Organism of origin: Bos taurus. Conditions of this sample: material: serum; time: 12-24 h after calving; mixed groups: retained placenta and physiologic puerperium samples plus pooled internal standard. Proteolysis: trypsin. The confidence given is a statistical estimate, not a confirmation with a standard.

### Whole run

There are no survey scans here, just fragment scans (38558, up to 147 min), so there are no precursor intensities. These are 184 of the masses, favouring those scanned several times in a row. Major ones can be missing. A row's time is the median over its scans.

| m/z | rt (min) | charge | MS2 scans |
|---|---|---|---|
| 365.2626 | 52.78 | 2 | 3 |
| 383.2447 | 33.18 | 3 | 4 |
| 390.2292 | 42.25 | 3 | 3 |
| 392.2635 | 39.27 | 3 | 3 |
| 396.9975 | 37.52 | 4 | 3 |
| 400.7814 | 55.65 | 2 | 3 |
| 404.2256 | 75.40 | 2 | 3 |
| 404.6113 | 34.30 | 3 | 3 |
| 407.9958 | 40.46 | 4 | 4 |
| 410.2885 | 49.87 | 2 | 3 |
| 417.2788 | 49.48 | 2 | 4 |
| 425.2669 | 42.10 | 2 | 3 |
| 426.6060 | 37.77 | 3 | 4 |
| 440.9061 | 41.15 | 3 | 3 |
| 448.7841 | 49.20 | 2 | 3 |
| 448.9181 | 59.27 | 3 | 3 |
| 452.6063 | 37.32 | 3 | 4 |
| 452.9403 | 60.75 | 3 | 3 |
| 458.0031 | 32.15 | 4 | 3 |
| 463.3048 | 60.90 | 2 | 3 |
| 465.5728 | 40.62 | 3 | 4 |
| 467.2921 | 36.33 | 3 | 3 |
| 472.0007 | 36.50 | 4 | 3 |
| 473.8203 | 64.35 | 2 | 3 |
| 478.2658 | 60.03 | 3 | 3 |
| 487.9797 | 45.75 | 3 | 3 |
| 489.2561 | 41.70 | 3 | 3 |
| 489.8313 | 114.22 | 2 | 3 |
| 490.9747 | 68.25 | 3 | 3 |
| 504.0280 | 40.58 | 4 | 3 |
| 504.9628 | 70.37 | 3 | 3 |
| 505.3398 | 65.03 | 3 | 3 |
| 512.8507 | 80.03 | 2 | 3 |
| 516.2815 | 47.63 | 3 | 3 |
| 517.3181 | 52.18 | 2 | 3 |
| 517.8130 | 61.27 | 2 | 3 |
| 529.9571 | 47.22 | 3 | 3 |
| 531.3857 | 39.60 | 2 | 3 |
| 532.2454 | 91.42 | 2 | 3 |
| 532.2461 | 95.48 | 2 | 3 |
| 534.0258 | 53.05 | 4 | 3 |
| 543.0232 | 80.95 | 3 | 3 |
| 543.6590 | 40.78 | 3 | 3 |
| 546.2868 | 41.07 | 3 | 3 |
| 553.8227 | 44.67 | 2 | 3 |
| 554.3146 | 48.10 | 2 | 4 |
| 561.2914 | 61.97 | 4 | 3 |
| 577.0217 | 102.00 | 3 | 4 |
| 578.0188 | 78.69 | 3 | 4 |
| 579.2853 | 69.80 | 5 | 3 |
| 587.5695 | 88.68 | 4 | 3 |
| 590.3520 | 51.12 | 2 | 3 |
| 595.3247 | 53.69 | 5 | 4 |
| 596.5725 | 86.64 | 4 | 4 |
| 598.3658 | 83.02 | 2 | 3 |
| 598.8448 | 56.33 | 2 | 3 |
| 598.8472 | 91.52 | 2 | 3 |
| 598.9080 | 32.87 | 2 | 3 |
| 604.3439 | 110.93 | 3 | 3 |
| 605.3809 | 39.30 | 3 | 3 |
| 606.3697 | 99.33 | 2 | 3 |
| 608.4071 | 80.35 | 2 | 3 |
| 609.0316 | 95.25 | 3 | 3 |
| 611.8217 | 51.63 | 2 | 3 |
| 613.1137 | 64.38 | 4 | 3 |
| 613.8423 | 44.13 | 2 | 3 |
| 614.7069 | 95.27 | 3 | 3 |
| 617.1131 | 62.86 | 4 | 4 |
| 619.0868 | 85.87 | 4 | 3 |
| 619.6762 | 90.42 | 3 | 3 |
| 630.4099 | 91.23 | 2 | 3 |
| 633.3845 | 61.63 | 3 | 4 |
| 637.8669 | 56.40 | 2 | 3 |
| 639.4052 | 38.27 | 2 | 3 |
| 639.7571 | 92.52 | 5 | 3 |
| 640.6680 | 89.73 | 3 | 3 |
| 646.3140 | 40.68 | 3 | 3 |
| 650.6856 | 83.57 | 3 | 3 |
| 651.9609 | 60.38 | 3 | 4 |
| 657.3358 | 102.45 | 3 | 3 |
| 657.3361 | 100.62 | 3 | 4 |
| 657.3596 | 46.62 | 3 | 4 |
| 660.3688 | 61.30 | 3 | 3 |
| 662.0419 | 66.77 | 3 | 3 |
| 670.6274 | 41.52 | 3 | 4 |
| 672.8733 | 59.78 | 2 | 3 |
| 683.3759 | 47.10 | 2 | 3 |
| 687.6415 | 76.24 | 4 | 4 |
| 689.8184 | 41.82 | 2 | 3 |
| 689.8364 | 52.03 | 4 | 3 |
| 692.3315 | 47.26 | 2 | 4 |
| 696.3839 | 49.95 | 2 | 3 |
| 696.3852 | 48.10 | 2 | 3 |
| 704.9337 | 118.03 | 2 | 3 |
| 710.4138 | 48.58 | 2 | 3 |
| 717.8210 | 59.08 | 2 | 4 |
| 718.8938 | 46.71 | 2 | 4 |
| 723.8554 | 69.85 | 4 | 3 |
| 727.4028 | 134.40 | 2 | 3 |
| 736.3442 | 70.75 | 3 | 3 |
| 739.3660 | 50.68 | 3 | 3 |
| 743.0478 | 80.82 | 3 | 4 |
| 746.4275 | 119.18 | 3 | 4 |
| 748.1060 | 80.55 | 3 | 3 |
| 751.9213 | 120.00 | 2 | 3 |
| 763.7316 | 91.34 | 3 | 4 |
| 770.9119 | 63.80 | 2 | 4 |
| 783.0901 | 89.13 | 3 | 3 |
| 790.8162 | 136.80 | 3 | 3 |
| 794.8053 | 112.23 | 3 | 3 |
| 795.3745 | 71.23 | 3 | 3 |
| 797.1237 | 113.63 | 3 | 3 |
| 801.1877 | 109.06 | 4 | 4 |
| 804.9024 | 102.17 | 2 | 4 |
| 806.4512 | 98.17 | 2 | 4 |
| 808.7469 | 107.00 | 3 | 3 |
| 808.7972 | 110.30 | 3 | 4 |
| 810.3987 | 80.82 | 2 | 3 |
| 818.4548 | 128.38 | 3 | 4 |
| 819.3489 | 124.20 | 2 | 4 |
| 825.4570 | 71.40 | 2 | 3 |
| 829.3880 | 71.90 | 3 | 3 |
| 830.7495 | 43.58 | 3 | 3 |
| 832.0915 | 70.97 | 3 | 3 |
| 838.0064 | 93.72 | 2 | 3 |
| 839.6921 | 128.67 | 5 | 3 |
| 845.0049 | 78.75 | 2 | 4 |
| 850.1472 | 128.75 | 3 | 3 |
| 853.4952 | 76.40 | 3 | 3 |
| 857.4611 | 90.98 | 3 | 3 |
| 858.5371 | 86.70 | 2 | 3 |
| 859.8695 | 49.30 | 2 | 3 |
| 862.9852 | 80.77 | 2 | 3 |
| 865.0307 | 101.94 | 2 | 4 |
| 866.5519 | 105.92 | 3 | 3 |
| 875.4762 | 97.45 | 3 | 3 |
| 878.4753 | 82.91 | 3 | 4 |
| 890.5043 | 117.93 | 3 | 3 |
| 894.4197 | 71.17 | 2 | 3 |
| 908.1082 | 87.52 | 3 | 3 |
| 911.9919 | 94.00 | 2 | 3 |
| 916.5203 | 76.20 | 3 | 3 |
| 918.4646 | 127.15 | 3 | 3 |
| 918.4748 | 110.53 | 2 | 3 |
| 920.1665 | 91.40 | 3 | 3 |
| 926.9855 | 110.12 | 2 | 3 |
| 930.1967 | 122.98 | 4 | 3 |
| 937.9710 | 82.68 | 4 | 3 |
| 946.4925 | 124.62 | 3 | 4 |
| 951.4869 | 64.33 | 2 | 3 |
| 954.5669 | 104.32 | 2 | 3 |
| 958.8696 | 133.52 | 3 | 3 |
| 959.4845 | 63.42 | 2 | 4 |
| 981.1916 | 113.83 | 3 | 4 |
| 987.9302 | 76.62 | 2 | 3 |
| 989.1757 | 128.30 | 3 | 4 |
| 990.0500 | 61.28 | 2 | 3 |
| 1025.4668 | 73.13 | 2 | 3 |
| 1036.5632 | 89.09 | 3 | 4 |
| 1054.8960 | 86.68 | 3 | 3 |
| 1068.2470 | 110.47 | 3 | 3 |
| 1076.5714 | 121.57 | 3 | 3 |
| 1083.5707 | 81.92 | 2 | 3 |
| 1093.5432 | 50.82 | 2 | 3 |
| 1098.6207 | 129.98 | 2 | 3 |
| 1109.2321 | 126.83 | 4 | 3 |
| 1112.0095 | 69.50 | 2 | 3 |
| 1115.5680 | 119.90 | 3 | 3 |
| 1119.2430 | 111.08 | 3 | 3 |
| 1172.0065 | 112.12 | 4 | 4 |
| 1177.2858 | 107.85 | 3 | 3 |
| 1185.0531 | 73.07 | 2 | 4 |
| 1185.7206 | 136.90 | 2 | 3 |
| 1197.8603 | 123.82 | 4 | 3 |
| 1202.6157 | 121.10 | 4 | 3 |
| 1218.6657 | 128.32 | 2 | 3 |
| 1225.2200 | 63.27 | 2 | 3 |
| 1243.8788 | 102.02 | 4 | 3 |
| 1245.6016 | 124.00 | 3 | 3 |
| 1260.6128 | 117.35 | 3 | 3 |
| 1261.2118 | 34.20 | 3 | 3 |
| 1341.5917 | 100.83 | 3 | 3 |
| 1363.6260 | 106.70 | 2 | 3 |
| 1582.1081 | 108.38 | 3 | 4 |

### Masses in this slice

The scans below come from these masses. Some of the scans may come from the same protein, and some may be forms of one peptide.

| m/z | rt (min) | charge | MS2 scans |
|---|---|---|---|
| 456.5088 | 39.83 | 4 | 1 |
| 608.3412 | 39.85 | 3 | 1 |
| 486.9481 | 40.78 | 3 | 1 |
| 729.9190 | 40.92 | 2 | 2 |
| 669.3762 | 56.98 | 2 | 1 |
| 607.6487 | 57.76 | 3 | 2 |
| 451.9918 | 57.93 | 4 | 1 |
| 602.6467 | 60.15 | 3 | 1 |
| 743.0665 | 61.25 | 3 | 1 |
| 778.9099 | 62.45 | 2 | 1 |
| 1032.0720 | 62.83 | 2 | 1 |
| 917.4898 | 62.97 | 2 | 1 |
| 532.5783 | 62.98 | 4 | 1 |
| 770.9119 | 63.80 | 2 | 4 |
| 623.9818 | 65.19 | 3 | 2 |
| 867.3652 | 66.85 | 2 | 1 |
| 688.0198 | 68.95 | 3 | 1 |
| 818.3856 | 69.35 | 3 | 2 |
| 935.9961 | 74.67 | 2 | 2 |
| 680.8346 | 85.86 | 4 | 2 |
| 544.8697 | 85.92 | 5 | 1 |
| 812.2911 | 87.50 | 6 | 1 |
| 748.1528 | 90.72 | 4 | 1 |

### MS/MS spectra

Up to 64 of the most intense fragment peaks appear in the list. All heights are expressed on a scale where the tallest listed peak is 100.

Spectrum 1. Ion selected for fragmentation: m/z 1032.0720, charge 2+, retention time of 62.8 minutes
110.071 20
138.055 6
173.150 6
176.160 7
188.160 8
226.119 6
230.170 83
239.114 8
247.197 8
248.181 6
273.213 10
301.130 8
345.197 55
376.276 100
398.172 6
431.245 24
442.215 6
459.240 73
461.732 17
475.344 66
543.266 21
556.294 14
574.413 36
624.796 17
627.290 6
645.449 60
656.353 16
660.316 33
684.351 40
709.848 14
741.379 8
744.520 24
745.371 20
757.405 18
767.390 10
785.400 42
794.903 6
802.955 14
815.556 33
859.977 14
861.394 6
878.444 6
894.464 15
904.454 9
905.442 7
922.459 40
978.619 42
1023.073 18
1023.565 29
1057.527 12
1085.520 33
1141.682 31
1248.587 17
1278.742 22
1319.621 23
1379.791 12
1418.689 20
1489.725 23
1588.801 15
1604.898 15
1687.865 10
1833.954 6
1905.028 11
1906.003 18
Leading candidate: [TMT6plex]-DNPQTHYYAVAVVK[TMT6plex]
P(correct): 0.99
Source protein: Serotransferrin (TF, Q29443)
Peak identities: 376.276 [y1], 230.170 [whole tag], 459.240 [b2], 475.344 [y2], 645.449 [y4], 345.197 [b1], 978.619 [y7], 785.400 [b5], 684.351 [b4], 922.459 [b6], 574.413 [y3], 815.556 [y6], 1085.520 [b7], 660.316 [b9++], 1141.682 [y8], 1023.565 [parent-NH3++], 431.245 [a2], 744.520 [y5], 1319.621 [b9], 1489.725 [b11], 1278.742 [y9], 543.266 [b7++], 1418.689 [b10], 110.071 [imm. H], 745.371 [b11++], 757.405 [a5], 1023.073 [parent-H2O++], 624.796 [b8++], 1248.587 [b8], 656.353 [a4], 1604.898 [y12], 1588.801 [b12], 894.464 [a6], 859.977 [y13++], 556.294 [b3], 802.955 [y12++], 709.848 [b10++], 1057.527 [a7], 1379.791 [y10], 1687.865 [b13], 767.390 [b5-H2O], 904.454 [b6-H2O], 301.130 [int. HY], 239.114 [int. TH], 627.290 [int. PQTHY], 442.215 [b2-NH3], 226.119 [int. PQ], 398.172 [int. YYA], 794.903 [b12++]

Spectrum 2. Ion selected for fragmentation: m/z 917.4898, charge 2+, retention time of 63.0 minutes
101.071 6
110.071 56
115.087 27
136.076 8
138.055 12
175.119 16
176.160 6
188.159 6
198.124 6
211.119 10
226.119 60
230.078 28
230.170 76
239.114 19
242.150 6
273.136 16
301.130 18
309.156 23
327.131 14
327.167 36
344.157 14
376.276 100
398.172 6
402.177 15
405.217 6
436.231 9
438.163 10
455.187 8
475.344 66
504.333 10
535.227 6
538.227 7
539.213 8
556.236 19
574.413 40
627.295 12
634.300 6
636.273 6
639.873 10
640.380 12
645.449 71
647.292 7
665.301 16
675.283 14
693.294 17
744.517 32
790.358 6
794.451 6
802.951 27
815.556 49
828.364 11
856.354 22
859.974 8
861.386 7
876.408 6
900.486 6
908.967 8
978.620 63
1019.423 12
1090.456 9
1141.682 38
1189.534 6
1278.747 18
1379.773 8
Against scan 1, the neutral mass is about 229.16 Da lighter. The peaks in common include that scan's y5, y6, y7, y8, y9, y10, y12++ and y13++. Moved by the same mass: scan 1's b2 to 230.078, b3 to 327.131, b4 to 455.187, b5 to 556.236, b6 to 693.294.
Leading candidate: DNPQTHYYAVAVVK[TMT6plex]
P(correct): 0.99
Source protein: Serotransferrin (TF, Q29443)
Peak identities: 376.276 [y1], 230.170 [whole tag], 645.449 [y4], 475.344 [y2], 978.620 [y7], 226.119 [int. PQ], 110.071 [imm. H], 815.556 [y6], 574.413 [y3], 1141.682 [y8], 327.167 [int. PQT], 744.517 [y5], 230.078 [b2], 802.951 [y12++], 309.156 [int. PQT-H2O], 856.354 [b7], 239.114 [int. TH], 556.236 [b5], 301.130 [int. HY], 1278.747 [y9], 693.294 [b6], 273.136 [int. HY-CO], 665.301 [a6], 402.177 [int. THY], 675.283 [b6-H2O], 327.131 [b3], 1019.423 [b8], 640.380 [y9++ iso1], 828.364 [a7], 438.163 [b4-NH3], 639.873 [y9++], 211.119 [int. TH-CO], 1090.456 [b9], 908.967 [parent-NH3++], 859.974 [y13++], 455.187 [b4], 136.076 [imm. Y], 1379.773 [y10], 539.213 [b5-NH3], 538.227 [b5-H2O], 1189.534 [b10], 405.217 [int. YAVA], 242.150 [int. AVA], 198.124 [int. PQ-CO], 535.227 [int. HYYA], 101.071 [imm. Q], 398.172 [int. YYA]

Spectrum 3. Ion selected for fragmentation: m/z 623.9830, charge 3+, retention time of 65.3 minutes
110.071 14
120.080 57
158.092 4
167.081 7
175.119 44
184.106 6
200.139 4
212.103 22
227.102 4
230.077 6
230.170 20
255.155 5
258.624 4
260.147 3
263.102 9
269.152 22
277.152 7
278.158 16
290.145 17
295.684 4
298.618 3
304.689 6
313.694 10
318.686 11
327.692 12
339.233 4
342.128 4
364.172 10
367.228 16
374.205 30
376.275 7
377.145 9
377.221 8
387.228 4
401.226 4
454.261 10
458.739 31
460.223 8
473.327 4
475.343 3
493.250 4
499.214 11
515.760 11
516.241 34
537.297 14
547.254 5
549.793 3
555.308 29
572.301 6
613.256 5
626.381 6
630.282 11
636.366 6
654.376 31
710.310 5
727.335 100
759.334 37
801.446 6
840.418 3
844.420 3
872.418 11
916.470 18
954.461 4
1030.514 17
Leading candidate: [TMT6plex]-HSTVFDNLPNPEDR
P(correct): 0.99
Source protein: Serotransferrin (TF, Q29443)
Peak identities: 727.335 [y6], 120.080 [imm. F], 175.119 [y1], 516.241 [y4], 654.376 [b4], 458.739 [b6++], 555.308 [b3], 269.152 [b3-H2O++], 212.103 [int. PN], 230.170 [whole tag], 916.470 [b6], 1030.514 [b7], 290.145 [y2], 367.228 [b1], 278.158 [b3++], 110.071 [imm. H], 537.297 [b3-H2O], 327.692 [b4++], 515.760 [b7++], 630.282 [y5], 318.686 [b4-H2O++], 499.214 [y4-NH3], 364.172 [y6++], 454.261 [b2], 263.102 [int. FD], 377.145 [int. FDN], 230.077 [int. DN], 636.366 [b4-H2O], 801.446 [b5], 572.301 [b8++], 184.106 [int. PN-CO], 626.381 [a4], 613.256 [y5-NH3], 710.310 [y6-NH3], 227.102 [int. PE], 342.128 [int. PED], 954.461 [y8], 258.624 [y4++], 339.233 [a1], 158.092 [y1-NH3], 401.226 [b5++], 840.418 [y7]

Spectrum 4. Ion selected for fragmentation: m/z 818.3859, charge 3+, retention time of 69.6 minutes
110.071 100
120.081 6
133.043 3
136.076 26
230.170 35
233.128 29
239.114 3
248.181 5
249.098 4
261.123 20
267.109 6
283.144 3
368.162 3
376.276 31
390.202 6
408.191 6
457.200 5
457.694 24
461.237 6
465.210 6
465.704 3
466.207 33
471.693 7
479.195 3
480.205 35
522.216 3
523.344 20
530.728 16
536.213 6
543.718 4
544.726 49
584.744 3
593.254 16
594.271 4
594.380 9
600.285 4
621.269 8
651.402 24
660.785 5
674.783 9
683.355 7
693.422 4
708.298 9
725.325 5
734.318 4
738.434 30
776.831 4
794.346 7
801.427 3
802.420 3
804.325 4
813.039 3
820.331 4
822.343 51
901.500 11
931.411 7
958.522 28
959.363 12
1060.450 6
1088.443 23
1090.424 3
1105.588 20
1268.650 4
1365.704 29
Leading candidate: [TMT6plex]-C[Carbamidomethyl]AC[Carbamidomethyl]SNHEPYFGYSGAFK[TMT6plex]
P(correct): 0.99
Source protein: Serotransferrin (TF, Q29443)
Peak identities: 110.071 [imm. H], 822.343 [b5], 544.726 [b7++], 480.205 [b6++], 230.170 [whole tag], 376.276 [y1], 738.434 [y5], 233.128 [int. PY-CO], 1365.704 [y10], 958.522 [y7], 136.076 [imm. Y], 651.402 [y4], 1088.443 [b7], 523.344 [y2], 261.123 [int. PY], 1105.588 [y8], 593.254 [b8++], 901.500 [y6], 674.783 [b9++], 708.298 [b4], 594.380 [y3], 621.269 [b3], 683.355 [y10++], 794.346 [a5], 471.693 [b6-NH3++], 390.202 [b1], 1060.450 [a7], 120.081 [imm. F], 465.210 [int. PYFG], 267.109 [int. HE], 536.213 [b7-NH3++], 461.237 [b2], 408.191 [int. PYF], 1268.650 [y9], 776.831 [b11++], 249.098 [int. HE-H2O], 804.325 [b5-H2O], 239.114 [int. HE-CO], 133.043 [imm. C(cam)], 584.744 [b8-NH3++], 368.162 [int. YFG]

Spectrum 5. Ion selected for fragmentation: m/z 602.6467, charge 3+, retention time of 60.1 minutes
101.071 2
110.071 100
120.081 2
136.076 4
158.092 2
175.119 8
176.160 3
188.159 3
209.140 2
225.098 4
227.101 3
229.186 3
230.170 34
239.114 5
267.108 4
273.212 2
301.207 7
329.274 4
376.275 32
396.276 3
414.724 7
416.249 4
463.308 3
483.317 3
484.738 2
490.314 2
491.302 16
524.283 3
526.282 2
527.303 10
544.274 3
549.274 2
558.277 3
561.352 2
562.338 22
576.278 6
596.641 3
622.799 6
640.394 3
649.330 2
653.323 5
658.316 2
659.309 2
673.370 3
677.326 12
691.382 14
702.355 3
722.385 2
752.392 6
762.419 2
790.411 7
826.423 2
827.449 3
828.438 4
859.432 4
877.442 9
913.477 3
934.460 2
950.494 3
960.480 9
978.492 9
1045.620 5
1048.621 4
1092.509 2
Leading candidate: [TMT6plex]-WC[Carbamidomethyl]TISTHEAN[Deamidated]K[TMT6plex]
P(correct): 0.99
Source protein: Serotransferrin (TF, Q29443)
Peak identities: 110.071 [imm. H], 230.170 [whole tag], 376.275 [y1], 562.338 [y3], 491.302 [y2], 691.382 [y4], 677.326 [b3], 960.480 [b6-H2O], 978.492 [b6], 877.442 [b5], 414.724 [y5++], 790.411 [b4], 622.799 [b8++], 576.278 [b2], 239.114 [int. TH], 267.108 [int. HE], 859.432 [b5-H2O], 416.249 [b1], 828.438 [y5], 558.277 [b7++], 596.641 [parent-H2O+++], 950.494 [a6], 673.370 [y4-H2O], 658.316 [b9++], 762.419 [a4], 549.274 [b7-H2O++], 649.330 [a3], 659.309 [b3-H2O]

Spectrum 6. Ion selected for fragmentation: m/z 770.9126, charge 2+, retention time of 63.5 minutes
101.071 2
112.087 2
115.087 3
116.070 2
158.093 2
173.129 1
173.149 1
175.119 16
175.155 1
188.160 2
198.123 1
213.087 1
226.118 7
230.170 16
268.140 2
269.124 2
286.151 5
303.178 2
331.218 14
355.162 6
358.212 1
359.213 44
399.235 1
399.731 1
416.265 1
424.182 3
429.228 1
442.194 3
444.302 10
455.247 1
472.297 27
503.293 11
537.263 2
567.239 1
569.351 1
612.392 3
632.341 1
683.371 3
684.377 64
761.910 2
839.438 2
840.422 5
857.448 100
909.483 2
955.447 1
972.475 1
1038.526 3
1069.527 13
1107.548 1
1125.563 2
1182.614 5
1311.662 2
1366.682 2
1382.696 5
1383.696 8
Leading candidate: [TMT6plex]-ELPDPQESIQR
P(correct): 0.99
Source protein: Serotransferrin (TF, Q29443)
Peak identities: 857.448 [y7], 684.377 [b4], 359.213 [b1], 472.297 [b2], 230.170 [whole tag], 175.119 [y1], 331.218 [a1], 1069.527 [y9], 503.293 [y4], 444.302 [a2], 226.118 [int. PQ], 355.162 [int. PQE], 1182.614 [y10], 840.422 [y7-NH3], 286.151 [y2-NH3], 442.194 [int. PQES], 1038.526 [b7], 303.178 [y2], 839.438 [y7-H2O], 761.910 [parent-H2O++], 909.483 [b6], 112.087 [imm. R-NH3], 158.093 [y1-NH3], 101.071 [imm. Q], 1125.563 [b8], 632.341 [y5], 213.087 [int. PD], 972.475 [y8], 569.351 [b3], 429.228 [y7++], 416.265 [y3], 1107.548 [b8-H2O], 955.447 [y8-NH3], 567.239 [int. PDPQE], 198.123 [int. PQ-CO], 399.235 [y3-NH3]

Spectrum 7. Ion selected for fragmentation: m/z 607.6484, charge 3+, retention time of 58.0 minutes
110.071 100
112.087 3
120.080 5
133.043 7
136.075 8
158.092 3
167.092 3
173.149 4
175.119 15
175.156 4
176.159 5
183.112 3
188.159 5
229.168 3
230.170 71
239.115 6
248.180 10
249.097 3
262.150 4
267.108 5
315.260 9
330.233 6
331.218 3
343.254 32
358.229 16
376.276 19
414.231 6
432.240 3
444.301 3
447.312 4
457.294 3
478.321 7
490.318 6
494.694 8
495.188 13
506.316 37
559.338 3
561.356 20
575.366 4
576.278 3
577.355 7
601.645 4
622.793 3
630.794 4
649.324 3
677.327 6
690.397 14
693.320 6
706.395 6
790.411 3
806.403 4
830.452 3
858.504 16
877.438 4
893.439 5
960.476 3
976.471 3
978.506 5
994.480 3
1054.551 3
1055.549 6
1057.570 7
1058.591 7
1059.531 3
Leading candidate: [TMT6plex]-W[Oxidation]C[Carbamidomethyl]TISTHEANK[TMT6plex]
P(correct): 0.65
Also possible: none of these (0.35)
Source protein: Serotransferrin (TF, Q29443), if the peptide is right
Peak identities: 110.071 [imm. H], 230.170 [whole tag], 561.356 [y3], 376.276 [y1], 690.397 [y4], 133.043 [imm. C(cam)], 693.320 [b3], 490.318 [y2], 414.231 [y5++], 893.439 [b5], 630.794 [b8++], 601.645 [parent-H2O+++], 806.403 [b4], 976.471 [b6-H2O], 994.480 [b6], 432.240 [b1]

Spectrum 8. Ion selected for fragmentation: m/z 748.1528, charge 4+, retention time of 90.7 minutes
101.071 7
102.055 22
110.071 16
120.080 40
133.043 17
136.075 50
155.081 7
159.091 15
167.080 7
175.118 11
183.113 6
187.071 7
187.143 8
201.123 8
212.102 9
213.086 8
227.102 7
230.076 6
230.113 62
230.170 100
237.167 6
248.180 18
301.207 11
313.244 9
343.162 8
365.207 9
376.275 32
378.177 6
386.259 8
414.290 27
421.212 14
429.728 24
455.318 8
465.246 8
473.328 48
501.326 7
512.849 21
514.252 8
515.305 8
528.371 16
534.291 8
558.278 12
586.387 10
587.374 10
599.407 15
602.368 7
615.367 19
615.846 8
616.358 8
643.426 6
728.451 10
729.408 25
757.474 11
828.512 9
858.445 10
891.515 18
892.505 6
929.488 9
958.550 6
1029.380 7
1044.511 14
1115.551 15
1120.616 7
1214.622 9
Leading candidate: [TMT6plex]-AISNNEADAVTLDGGLVYEAGLK[TMT6plex]PN
P(correct): 0.99
Source protein: Serotransferrin (TF, Q29443)
Peak identities: 230.170 [whole tag], 230.113 [y2], 136.075 [imm. Y], 473.328 [a3], 414.290 [b2], 729.408 [b5], 102.055 [imm. E], 615.367 [b4], 528.371 [int. GLK[TMT6plex]], 599.407 [int. AGLK[TMT6plex]], 1115.551 [b9], 1044.511 [b8], 301.207 [b1], 757.474 [y5], 587.374 [y3], 858.445 [b6], 212.102 [y2-H2O], 1214.622 [b10], 929.488 [b7], 828.512 [y6], 213.086 [y2-NH3], 343.162 [int. LDGG], 1120.616 [y8], 501.326 [b3], 230.076 [int. DGG]

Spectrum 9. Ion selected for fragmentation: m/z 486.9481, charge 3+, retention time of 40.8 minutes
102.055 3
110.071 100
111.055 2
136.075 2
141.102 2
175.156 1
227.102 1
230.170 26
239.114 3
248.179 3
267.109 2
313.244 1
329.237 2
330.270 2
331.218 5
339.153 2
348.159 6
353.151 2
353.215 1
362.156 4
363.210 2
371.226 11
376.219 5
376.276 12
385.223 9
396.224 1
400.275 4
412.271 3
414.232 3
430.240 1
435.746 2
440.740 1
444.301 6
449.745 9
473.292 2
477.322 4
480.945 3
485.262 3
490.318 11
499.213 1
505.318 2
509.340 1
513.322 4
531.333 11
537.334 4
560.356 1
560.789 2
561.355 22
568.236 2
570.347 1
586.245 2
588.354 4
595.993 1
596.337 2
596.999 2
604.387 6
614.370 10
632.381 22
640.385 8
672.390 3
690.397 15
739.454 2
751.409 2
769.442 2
Leading candidate: [TMT6plex]-TISTHEANK[TMT6plex]
P(correct): 0.99
Source protein: Serotransferrin (TF, Q29443)
Peak identities: 110.071 [imm. H], 230.170 [whole tag], 561.355 [y3], 632.381 [b4], 690.397 [y4], 376.276 [y1], 531.333 [b3], 490.318 [y2], 614.370 [b4-H2O], 385.223 [b5++], 449.745 [b6++], 444.301 [b2], 604.387 [a4], 331.218 [b1], 376.219 [b5-H2O++], 513.322 [b3-H2O], 414.232 [y5++], 672.390 [y4-H2O], 480.945 [parent-H2O+++], 485.262 [b7++], 102.055 [imm. E], 239.114 [int. TH], 267.109 [int. HE], 769.442 [b5], 473.292 [y2-NH3], 440.740 [b6-H2O++]

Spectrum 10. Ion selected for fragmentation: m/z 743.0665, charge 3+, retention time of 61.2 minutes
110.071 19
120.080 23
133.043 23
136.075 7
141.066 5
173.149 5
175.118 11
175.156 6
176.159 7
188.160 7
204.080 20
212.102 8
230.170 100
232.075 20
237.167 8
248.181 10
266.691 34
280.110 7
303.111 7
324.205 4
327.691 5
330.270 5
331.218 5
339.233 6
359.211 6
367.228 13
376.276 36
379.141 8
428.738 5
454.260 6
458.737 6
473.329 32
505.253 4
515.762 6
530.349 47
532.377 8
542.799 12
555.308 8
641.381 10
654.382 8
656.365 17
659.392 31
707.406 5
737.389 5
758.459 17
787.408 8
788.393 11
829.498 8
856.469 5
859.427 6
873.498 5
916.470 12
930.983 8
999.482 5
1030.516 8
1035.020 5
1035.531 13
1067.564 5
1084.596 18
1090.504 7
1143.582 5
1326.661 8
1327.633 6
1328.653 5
Against scan 3, the neutral mass is about 357.25 Da heavier. Recurring here: scan 3's b2, b3, b4, b4++, b6, b6++, b7 and b7++. Moved by the same mass, divided by the ion's charge: that scan's y1 to 532.377 (y2 here), y4 to 873.498 (y5 here), y6 to 1084.596 (y7 here), y6++ to 542.799 (y7++ here).
Leading candidate: [TMT6plex]-HSTVFDNLPNPEDRK[TMT6plex]
P(correct): 0.99
Source protein: Serotransferrin (TF, Q29443)
Peak identities: 230.170 [whole tag], 376.276 [y1], 266.691 [y2++], 120.080 [imm. F], 110.071 [imm. H], 1084.596 [y7], 656.365 [y9++], 367.228 [b1], 916.470 [b6], 542.799 [y7++], 532.377 [y2], 654.382 [b4], 555.308 [b3], 1030.516 [b7], 787.408 [y11++], 930.983 [y14++], 515.762 [b7++], 339.233 [a1], 454.260 [b2], 458.737 [b6++], 873.498 [y5], 1067.564 [y7-NH3], 327.691 [b4++], 428.738 [y5-NH3++], 737.389 [parent-NH3+++], 856.469 [y5-NH3], 324.205 [y3++]

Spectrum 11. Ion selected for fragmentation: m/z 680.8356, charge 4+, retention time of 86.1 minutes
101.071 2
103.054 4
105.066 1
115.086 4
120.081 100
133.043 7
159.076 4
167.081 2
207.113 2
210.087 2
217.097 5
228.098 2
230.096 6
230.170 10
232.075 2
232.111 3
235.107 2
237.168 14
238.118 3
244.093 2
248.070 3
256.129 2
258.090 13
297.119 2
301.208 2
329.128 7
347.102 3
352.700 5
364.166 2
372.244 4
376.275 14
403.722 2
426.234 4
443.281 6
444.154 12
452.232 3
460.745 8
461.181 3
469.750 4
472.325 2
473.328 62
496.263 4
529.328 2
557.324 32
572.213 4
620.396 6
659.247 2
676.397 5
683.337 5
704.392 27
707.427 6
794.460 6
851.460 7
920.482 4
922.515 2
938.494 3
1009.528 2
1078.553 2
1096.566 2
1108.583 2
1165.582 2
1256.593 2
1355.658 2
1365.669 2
Leading candidate: [TMT6plex]-AAANFFSASC[Carbamidomethyl]VPC[Carbamidomethyl]ADQSSFPK[TMT6plex]
P(correct): 0.99
Source protein: Serotransferrin (TF, Q29443)
Peak identities: 120.081 [imm. F], 473.328 [y2], 557.324 [b4], 704.392 [b5], 237.168 [y2++], 376.275 [y1], 258.090 [int. PC[Carbamidomethyl]], 444.154 [int. PC[Carbamidomethyl]AD], 230.170 [whole tag], 133.043 [imm. C(cam)], 851.460 [b6], 329.128 [int. PC[Carbamidomethyl]A], 230.096 [int. PC[Carbamidomethyl]-CO], 794.460 [y5], 443.281 [b3], 620.396 [y3], 707.427 [y4], 683.337 [y10++], 217.097 [int. FS-H2O], 676.397 [a5], 372.244 [b2], 159.076 [int. SA], 920.482 [b7-H2O], 572.213 [int. PC[Carbamidomethyl]ADQ], 938.494 [b7], 248.070 [int. SC[Carbamidomethyl]], 347.102 [int. C[Carbamidomethyl]AD], 235.107 [int. FS], 207.113 [int. FS-CO], 1365.669 [y10], 301.208 [b1], 101.071 [imm. Q], 1009.528 [b8], 244.093 [int. DQ], 922.515 [y6], 1355.658 [b11], 232.075 [int. C[Carbamidomethyl]A], 1256.593 [b10], 659.247 [int. PC[Carbamidomethyl]ADQS], 529.328 [a4], 1078.553 [b9-H2O], 1108.583 [y8], 1096.566 [b9]

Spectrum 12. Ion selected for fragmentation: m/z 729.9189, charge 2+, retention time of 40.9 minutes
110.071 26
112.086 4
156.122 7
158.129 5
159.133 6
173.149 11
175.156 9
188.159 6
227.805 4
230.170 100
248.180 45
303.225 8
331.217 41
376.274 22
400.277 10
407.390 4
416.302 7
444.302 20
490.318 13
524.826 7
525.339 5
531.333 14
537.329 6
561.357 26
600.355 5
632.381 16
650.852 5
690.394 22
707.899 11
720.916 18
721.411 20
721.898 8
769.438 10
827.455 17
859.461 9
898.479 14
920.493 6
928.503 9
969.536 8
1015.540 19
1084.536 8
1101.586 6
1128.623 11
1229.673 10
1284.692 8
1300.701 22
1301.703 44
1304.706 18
Same neutral mass as scan 9, at another charge and at about the same time. The peaks in common include that scan's b2, b3, b4, b5, y1, y2, y3 and y4.
Leading candidate: [TMT6plex]-TISTHEANK[TMT6plex]
P(correct): 0.99
Source protein: Serotransferrin (TF, Q29443)
Peak identities: 230.170 [whole tag], 331.217 [b1], 110.071 [imm. H], 561.357 [y3], 690.394 [y4], 376.274 [y1], 721.411 [parent-NH3++], 444.302 [b2], 1015.540 [y7], 720.916 [parent-H2O++], 827.455 [y5], 632.381 [b4], 898.479 [b6], 531.333 [b3], 490.318 [y2], 1128.623 [y8], 769.438 [b5], 928.503 [y6], 303.225 [a1], 416.302 [a2]

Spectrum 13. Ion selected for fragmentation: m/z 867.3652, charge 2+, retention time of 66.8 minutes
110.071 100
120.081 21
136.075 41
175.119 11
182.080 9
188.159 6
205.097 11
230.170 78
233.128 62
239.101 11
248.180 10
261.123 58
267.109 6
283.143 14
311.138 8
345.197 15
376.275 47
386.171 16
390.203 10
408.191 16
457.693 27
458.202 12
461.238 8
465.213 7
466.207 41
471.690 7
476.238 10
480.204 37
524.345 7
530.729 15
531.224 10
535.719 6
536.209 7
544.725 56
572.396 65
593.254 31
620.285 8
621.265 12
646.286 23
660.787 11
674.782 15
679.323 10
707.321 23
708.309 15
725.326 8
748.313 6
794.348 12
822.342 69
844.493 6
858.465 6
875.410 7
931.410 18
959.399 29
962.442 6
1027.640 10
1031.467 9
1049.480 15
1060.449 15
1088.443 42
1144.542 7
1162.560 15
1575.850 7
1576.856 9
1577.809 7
Compared with scan 4, this peptide measures about 719.42 Da lighter. Recurring here: that scan's b3, b4, b5, b6++, b7, b7++, b8++ and b9++. Moved by the same mass: scan 4's y6 to 182.080 (y1 here), y7 to 239.101 (y2 here), y8 to 386.171 (y3 here), y10 to 646.286 (y5 here).
Leading candidate: [TMT6plex]-C[Carbamidomethyl]AC[Carbamidomethyl]SNHEPYFGY
P(correct): 0.99
Source protein: Serotransferrin (TF, Q29443)
Peak identities: 110.071 [imm. H], 230.170 [whole tag], 822.342 [b5], 233.128 [int. PY-CO], 261.123 [int. PY], 544.725 [b7++], 1088.443 [b7], 136.075 [imm. Y], 480.204 [b6++], 593.254 [b8++], 959.399 [b6], 646.286 [y5], 120.081 [imm. F], 931.410 [a6], 386.171 [y3], 408.191 [int. PYF], 674.782 [b9++], 1060.449 [a7], 708.309 [b4], 283.143 [int. YF-CO], 621.265 [b3], 794.348 [a5], 205.097 [int. FG], 239.101 [y2], 531.224 [y4-H2O], 390.203 [b1], 182.080 [y1], 461.238 [b2], 311.138 [int. YF], 536.209 [b7-NH3++], 465.213 [int. PYFG], 471.690 [b6-NH3++], 535.719 [b7-H2O++], 748.313 [b10++], 267.109 [int. HE]

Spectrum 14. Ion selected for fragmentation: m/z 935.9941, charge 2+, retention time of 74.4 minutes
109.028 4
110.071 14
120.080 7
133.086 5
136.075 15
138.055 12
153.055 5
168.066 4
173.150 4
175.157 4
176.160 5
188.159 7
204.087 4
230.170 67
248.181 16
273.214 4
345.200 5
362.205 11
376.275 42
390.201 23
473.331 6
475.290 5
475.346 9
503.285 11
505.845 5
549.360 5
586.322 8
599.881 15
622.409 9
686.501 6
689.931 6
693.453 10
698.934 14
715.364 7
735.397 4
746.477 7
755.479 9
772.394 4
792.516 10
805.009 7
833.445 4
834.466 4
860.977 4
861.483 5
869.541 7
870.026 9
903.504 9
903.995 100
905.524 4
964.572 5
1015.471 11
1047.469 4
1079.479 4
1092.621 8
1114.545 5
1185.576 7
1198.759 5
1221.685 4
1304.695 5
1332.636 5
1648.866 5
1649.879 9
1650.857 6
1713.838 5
Leading candidate: [TMT6plex]-C[Carbamidomethyl]LM[Oxidation]EGAGDVAFVK[TMT6plex]
P(correct): 0.99
Source protein: Serotransferrin (TF, Q29443)
Peak identities: 903.995 [parent-CH4SO++], 230.170 [whole tag], 376.275 [y1], 390.201 [b1], 1015.471 [b8-CH4SO], 362.205 [a1], 503.285 [b2], 693.453 [y4], 792.516 [y5], 475.346 [y2], 622.409 [y3], 586.322 [b3-CH4SO], 1092.621 [y9], 120.080 [imm. F], 715.364 [b4-CH4SO], 1185.576 [b10-CH4SO], 964.572 [y7], 475.290 [a2], 1114.545 [b9-CH4SO], 1221.685 [y10], 1079.479 [b8]

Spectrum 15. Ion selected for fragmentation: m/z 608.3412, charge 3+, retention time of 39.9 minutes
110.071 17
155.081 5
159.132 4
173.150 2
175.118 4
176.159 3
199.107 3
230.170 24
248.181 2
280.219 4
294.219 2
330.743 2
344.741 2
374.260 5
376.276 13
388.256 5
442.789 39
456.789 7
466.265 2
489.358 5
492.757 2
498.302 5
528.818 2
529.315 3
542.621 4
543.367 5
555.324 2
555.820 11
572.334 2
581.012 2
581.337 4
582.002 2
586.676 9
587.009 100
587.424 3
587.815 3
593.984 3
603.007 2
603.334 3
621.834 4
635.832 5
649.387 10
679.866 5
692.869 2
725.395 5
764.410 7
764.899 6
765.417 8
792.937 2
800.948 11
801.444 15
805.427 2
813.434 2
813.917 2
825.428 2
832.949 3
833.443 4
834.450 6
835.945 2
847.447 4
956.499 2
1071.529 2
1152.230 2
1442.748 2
Leading candidate: [TMT6plex]-K[TMT6plex]TSHM[Oxidation]DC[Carbamidomethyl]IK[TMT6plex]
P(correct): 0.99
Source protein: Serotransferrin (TF, Q29443)
Peak identities: 587.009 [parent-CH4SO+++], 230.170 [whole tag], 110.071 [imm. H], 376.276 [y1], 649.387 [y3], 764.410 [y4], 456.789 [b4++], 388.256 [b3++], 489.358 [y2], 847.447 [y5-CH4SO], 587.815 [b6++], 587.424 [b1], 294.219 [b1++], 344.741 [b2++]

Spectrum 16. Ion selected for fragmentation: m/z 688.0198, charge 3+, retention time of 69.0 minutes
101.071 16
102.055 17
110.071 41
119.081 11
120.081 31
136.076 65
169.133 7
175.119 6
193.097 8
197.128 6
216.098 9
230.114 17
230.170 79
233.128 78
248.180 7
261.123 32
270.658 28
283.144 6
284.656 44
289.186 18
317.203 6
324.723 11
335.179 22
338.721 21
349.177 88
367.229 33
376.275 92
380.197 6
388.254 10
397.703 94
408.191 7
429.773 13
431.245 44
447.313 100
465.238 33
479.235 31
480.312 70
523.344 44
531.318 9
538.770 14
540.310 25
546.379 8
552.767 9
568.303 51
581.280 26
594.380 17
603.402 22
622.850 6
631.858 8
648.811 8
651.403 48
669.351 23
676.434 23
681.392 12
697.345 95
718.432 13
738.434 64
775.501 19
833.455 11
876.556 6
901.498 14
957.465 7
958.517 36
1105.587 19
Relative to scan 4, this peptide measures about 391.10 Da lighter. Recurring here: that scan's y1, y2, y3, y4, y5, y6, y7 and y8. Shifted by that mass, divided by the ion's charge: scan 4's b4 to 317.203 (b1 here), b5 to 431.245 (b2 here), b6++ to 284.656 (b3++ here), b7 to 697.345 (b4 here), b7++ to 349.177 (b4++ here).
Leading candidate: [TMT6plex]-SNHEPYFGYSGAFK[TMT6plex]
P(correct): 0.99
Source protein: Serotransferrin (TF, Q29443)
Peak identities: 697.345 [b4], 397.703 [b5++], 376.275 [y1], 349.177 [b4++], 230.170 [whole tag], 233.128 [int. PY-CO], 136.076 [imm. Y], 738.434 [y5], 568.303 [b3], 651.403 [y4], 284.656 [b3++], 523.344 [y2], 431.245 [b2], 110.071 [imm. H], 958.517 [y7], 261.123 [int. PY], 479.235 [b6++], 120.081 [imm. F], 581.280 [b8++], 540.310 [a3], 669.351 [a4], 1105.587 [y8], 594.380 [y3], 102.055 [imm. E], 901.498 [y6], 552.767 [b7++], 216.098 [int. SGA], 408.191 [int. PYF], 957.465 [b6], 317.203 [b1]

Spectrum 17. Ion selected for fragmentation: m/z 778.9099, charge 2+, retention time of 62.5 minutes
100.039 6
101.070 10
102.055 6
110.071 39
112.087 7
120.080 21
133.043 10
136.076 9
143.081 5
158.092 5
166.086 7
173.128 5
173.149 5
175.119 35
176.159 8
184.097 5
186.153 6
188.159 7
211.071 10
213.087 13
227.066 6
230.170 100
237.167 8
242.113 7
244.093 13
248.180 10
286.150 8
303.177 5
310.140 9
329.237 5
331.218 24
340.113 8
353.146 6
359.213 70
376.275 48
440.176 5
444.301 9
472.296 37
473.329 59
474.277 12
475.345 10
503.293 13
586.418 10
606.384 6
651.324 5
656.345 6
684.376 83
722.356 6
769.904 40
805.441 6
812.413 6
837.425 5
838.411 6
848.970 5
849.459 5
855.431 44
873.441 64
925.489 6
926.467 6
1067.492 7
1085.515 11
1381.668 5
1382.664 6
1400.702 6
Against scan 6, this peptide measures about 15.99 Da heavier. The peaks in common include scan 6's b1, b2, b4, y1, y2 and y4. Shifted by that mass: scan 6's b6 to 925.489, y7 to 873.441, y9 to 1085.515.
Leading candidate: [TMT6plex]-ELPDP[Oxidation]QESIQR
P(correct): 0.75
Also possible: none of these (0.25)
Source protein: Serotransferrin (TF, Q29443), if the peptide is right
Peak identities: 230.170 [whole tag], 684.376 [b4], 359.213 [b1], 873.441 [y7], 855.431 [y7-H2O], 769.904 [parent-H2O++], 472.296 [b2], 175.119 [y1], 331.218 [a1], 503.293 [y4], 213.087 [int. PD], 1085.515 [y9], 101.070 [imm. Q], 444.301 [a2], 286.150 [y2-NH3], 242.113 [int. P[Oxidation]Q], 112.087 [imm. R-NH3], 925.489 [b6], 102.055 [imm. E], 303.177 [y2], 158.092 [y1-NH3]

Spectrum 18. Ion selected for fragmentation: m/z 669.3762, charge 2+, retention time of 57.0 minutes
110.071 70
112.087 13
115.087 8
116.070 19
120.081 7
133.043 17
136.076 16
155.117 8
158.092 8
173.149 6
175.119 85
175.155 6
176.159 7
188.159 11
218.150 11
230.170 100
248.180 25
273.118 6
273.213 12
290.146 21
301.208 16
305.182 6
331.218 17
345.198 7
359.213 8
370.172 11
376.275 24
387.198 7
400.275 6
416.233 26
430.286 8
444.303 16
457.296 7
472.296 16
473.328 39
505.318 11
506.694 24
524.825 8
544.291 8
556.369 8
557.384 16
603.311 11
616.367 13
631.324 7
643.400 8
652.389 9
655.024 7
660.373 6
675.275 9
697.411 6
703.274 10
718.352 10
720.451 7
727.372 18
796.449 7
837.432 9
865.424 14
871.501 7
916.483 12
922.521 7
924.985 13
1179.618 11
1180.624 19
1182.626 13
Relative to scan 11, this peptide measures about 1382.58 Da lighter. Recurring here: that scan's b1, y1, y2 and y6.
Leading candidate: [TMT6plex]-ADQSSFPK[TMT6plex]
P(correct): 0.99
Source protein: Serotransferrin (TF, Q29443)
Peak identities: 230.170 [whole tag], 473.328 [y2], 416.233 [b2], 376.275 [y1], 301.208 [b1], 865.424 [b6], 273.213 [a1], 718.352 [b5], 837.432 [a6], 544.291 [b3], 631.324 [b4], 922.521 [y6], 120.081 [imm. F], 660.373 [parent-H2O++]

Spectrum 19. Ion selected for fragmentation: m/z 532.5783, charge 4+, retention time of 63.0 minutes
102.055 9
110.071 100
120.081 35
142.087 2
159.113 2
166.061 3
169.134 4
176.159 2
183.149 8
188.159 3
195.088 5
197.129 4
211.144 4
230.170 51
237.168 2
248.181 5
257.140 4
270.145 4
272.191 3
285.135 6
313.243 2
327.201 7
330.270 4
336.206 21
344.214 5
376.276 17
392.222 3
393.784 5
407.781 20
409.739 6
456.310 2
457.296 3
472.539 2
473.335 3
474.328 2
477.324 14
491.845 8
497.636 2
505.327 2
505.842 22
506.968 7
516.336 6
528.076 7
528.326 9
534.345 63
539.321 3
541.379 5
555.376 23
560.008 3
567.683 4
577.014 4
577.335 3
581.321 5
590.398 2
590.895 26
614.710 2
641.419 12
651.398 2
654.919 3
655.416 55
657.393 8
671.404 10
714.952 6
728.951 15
Leading candidate: [TMT6plex]-NLK[TMT6plex]PVVAEFHGTK[TMT6plex]
P(correct): 0.99
Source protein: Serotransferrin (TF, Q29443)
Peak identities: 110.071 [imm. H], 534.345 [y3], 655.416 [b8++], 230.170 [whole tag], 120.081 [imm. F], 590.895 [b7++], 555.376 [b6++], 505.842 [b5++], 336.206 [y4++], 407.781 [b3++], 376.276 [y1], 728.951 [b9++], 477.324 [y2], 671.404 [y4], 102.055 [imm. E], 528.326 [parent-NH3++++], 528.076 [parent-H2O++++], 327.201 [y4-H2O++], 285.135 [int. FH], 516.336 [y3-H2O], 409.739 [y5++], 195.088 [int. HG], 344.214 [b1], 169.134 [int. PV-CO], 197.129 [int. PV], 257.140 [int. FH-CO], 457.296 [b2], 456.310 [b4++]

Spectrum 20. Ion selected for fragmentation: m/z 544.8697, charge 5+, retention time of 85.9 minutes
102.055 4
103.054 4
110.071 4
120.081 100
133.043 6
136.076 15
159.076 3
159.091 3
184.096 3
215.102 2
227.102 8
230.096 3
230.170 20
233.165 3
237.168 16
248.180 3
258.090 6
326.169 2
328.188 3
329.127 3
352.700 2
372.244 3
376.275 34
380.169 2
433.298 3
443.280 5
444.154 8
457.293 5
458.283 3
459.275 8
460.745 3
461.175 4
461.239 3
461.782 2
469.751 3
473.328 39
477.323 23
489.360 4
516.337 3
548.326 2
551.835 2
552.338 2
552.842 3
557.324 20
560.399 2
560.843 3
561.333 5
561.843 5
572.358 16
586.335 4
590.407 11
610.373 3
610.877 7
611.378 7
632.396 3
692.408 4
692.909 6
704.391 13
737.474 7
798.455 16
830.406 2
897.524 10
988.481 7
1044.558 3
Same neutral mass as scan 11, in a different charge state and at about the same time. The peaks in common include scan 11's b2, b3, b4, b5, y1, y2 and y2++.
Leading candidate: [TMT6plex]-AAANFFSASC[Carbamidomethyl]VPC[Carbamidomethyl]ADQSSFPK[TMT6plex]
P(correct): 0.90
Source protein: Serotransferrin (TF, Q29443)
Peak identities: 120.081 [imm. F], 473.328 [y2], 376.275 [y1], 557.324 [b4], 230.170 [whole tag], 237.168 [y2++], 704.391 [b5], 444.154 [int. PC[Carbamidomethyl]AD], 258.090 [int. PC[Carbamidomethyl]], 133.043 [imm. C(cam)], 443.280 [b3], 230.096 [int. PC[Carbamidomethyl]-CO], 329.127 [int. PC[Carbamidomethyl]A], 372.244 [b2], 159.076 [int. SA]

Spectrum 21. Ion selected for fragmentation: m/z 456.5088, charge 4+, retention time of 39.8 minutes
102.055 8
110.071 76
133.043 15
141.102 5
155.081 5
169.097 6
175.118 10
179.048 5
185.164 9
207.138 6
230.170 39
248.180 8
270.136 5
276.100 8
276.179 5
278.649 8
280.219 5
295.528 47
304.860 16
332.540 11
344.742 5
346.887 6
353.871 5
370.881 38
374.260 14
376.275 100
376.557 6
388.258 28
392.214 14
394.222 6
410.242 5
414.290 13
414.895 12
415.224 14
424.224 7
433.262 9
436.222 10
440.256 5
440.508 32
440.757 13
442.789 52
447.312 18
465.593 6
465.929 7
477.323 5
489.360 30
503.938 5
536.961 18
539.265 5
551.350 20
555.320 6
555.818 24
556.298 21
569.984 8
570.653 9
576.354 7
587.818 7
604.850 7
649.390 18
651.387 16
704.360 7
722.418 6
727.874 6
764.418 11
Same neutral mass as scan 15, at another charge and at about the same time. The peaks in common include scan 15's b2++, b3++, b6++, y1, y2, y3 and y4.
Leading candidate: [TMT6plex]-K[TMT6plex]TSHM[Oxidation]DC[Carbamidomethyl]IK[TMT6plex]
P(correct): 0.55
Also possible: [TMT6plex]-K[TMT6plex]TSH[Oxidation]MDC[Carbamidomethyl]IK[TMT6plex] (0.20); none of these (0.25)
Positional isomers that this scan does not fully resolve.
Source protein: Serotransferrin (TF, Q29443), if the peptide is right
Peak identities, taking the likeliest candidate: 376.275 [y1], 110.071 [imm. H], 230.170 [whole tag], 440.508 [parent-CH4SO++++], 489.360 [y2], 388.258 [b3++], 649.390 [y3], 304.860 [b4+++], 133.043 [imm. C(cam)], 392.214 [b6+++], 440.757 [parent-CH4SO++++ iso1], 764.418 [y4], 587.818 [b6++], 344.742 [b2++], 353.871 [b5+++]

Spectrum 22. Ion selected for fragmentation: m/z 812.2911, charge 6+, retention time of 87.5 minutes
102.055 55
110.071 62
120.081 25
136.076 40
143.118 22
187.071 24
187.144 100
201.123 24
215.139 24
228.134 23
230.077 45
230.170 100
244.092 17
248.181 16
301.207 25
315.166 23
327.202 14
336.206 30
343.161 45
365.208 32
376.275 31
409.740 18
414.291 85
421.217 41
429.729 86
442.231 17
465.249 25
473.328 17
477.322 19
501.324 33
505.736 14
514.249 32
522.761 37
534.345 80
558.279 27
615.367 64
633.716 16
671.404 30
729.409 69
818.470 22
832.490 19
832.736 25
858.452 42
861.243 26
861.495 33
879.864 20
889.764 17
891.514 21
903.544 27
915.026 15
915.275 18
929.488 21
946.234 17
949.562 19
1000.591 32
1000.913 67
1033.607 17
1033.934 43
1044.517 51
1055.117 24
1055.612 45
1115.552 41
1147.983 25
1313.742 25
Compared with scan 8, this peptide measures about 1879.12 Da heavier. Recurring here: scan 8's b2, b3, b4, b5, b6, b7, b8 and b9.
Leading candidate: [TMT6plex]-AISNNEADAVTLDGGLVYEAGLK[TMT6plex]PNNLK[TMT6plex]PVVAEFHGTK[TMT6plex]
P(correct): 0.99
Source protein: Serotransferrin (TF, Q29443)
Peak identities: 187.144 [int. TL-CO], 230.170 [whole tag], 414.291 [b2], 534.345 [y3], 729.409 [b5], 615.367 [b4], 110.071 [imm. H], 102.055 [imm. E], 1044.517 [b8], 343.161 [int. LDGG], 230.077 [int. DGG], 1055.612 [y15++ iso1], 1033.934 [y22+++ iso1], 858.452 [b6], 1115.552 [b9], 136.076 [imm. Y], 501.324 [b3], 376.275 [y1], 671.404 [y4], 336.206 [y4++], 1313.742 [y10], 120.081 [imm. F], 301.207 [b1], 201.123 [int. IS], 1055.117 [y15++], 187.071 [int. AD], 215.139 [int. TL], 315.166 [int. ISN], 228.134 [int. NL], 818.470 [y5], 929.488 [b7], 477.322 [y2], 949.562 [y13++], 409.740 [y5++], 473.328 [a3], 946.234 [y20+++], 244.092 [int. NE], 1033.607 [y22+++], 327.202 [y4-H2O++]

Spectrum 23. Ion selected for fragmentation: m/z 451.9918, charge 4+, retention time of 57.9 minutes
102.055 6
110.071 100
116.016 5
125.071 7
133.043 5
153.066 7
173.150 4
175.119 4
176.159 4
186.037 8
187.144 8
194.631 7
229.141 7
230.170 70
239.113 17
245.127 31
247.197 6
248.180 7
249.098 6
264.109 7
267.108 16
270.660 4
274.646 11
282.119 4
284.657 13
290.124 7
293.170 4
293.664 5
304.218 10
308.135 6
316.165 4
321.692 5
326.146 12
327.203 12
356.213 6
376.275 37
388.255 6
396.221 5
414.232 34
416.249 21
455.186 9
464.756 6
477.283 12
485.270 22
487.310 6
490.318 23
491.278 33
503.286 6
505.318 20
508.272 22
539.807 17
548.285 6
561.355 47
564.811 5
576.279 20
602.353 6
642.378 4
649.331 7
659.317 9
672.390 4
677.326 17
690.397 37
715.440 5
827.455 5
Against scan 5, the neutral mass is about 0.98 Da lighter. Shared peaks include scan 5's b1, b2, b3 and y1. Moved by the same mass, divided by the ion's charge: scan 5's y2 to 490.318, y3 to 561.355, y4 to 690.397, y5 to 827.455, y5++ to 414.232.
Leading candidate: [TMT6plex]-WC[Carbamidomethyl]TISTHEANK[TMT6plex]
P(correct): 0.99
Source protein: Serotransferrin (TF, Q29443)
Peak identities: 110.071 [imm. H], 230.170 [whole tag], 561.355 [y3], 376.275 [y1], 690.397 [y4], 414.232 [y5++], 490.318 [y2], 508.272 [y7++], 416.249 [b1], 576.279 [b2], 677.326 [b3], 239.113 [int. TH], 267.108 [int. HE], 326.146 [int. STH], 455.186 [int. STHE], 659.317 [b3-H2O], 649.331 [a3], 308.135 [int. STH-H2O], 464.756 [y6++], 548.285 [a2], 102.055 [imm. E], 249.098 [int. HE-H2O], 388.255 [a1], 564.811 [y8++], 827.455 [y5], 133.043 [imm. C(cam)], 672.390 [y4-H2O]

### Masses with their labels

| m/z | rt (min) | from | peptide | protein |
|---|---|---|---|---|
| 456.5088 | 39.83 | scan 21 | [TMT6plex]-K[TMT6plex]TSHM[Oxidation]DC[Carbamidomethyl]IK[TMT6plex] (uncertain) | TF, if the peptide is right |
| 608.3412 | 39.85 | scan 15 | [TMT6plex]-K[TMT6plex]TSHM[Oxidation]DC[Carbamidomethyl]IK[TMT6plex] | TF |
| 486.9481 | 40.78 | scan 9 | [TMT6plex]-TISTHEANK[TMT6plex] | TF |
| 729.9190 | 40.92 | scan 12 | [TMT6plex]-TISTHEANK[TMT6plex] | TF |
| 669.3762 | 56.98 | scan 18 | [TMT6plex]-ADQSSFPK[TMT6plex] | TF |
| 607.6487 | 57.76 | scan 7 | [TMT6plex]-W[Oxidation]C[Carbamidomethyl]TISTHEANK[TMT6plex] (uncertain) | TF, if the peptide is right |
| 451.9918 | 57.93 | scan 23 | [TMT6plex]-WC[Carbamidomethyl]TISTHEANK[TMT6plex] | TF |
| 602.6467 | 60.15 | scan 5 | [TMT6plex]-WC[Carbamidomethyl]TISTHEAN[Deamidated]K[TMT6plex] | TF |
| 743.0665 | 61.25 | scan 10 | [TMT6plex]-HSTVFDNLPNPEDRK[TMT6plex] | TF |
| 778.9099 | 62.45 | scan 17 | [TMT6plex]-ELPDP[Oxidation]QESIQR (uncertain) | TF, if the peptide is right |
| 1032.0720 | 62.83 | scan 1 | [TMT6plex]-DNPQTHYYAVAVVK[TMT6plex] | TF |
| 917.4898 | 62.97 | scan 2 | DNPQTHYYAVAVVK[TMT6plex] | TF |
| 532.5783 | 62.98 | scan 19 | [TMT6plex]-NLK[TMT6plex]PVVAEFHGTK[TMT6plex] | TF |
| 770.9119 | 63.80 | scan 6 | [TMT6plex]-ELPDPQESIQR | TF |
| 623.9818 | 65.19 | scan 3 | [TMT6plex]-HSTVFDNLPNPEDR | TF |
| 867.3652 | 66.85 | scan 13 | [TMT6plex]-C[Carbamidomethyl]AC[Carbamidomethyl]SNHEPYFGY | TF |
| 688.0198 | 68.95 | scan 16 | [TMT6plex]-SNHEPYFGYSGAFK[TMT6plex] | TF |
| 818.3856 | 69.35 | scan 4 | [TMT6plex]-C[Carbamidomethyl]AC[Carbamidomethyl]SNHEPYFGYSGAFK[TMT6plex] | TF |
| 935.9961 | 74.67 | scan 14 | [TMT6plex]-C[Carbamidomethyl]LM[Oxidation]EGAGDVAFVK[TMT6plex] | TF |
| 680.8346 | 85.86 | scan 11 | [TMT6plex]-AAANFFSASC[Carbamidomethyl]VPC[Carbamidomethyl]ADQSSFPK[TMT6plex] | TF |
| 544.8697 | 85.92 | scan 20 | [TMT6plex]-AAANFFSASC[Carbamidomethyl]VPC[Carbamidomethyl]ADQSSFPK[TMT6plex] | TF |
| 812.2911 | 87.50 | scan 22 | [TMT6plex]-AISNNEADAVTLDGGLVYEAGLK[TMT6plex]PNNLK[TMT6plex]PVVAEFHGTK[TMT6plex] | TF |
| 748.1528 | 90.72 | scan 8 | [TMT6plex]-AISNNEADAVTLDGGLVYEAGLK[TMT6plex]PN | TF |

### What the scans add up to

- Scans 1, 2, 3, 4, 5, 6, 8, 9, 10, 11, 12, 13, 14, 15, 16, 18, 19, 20, 22 and 23: 16 peptides of Serotransferrin (TF, Q29443). These scans cover residues 27-37, 60-120, 156-187 and 200-244 of its 704 residues. Scans 7, 17 and 21 may belong here too.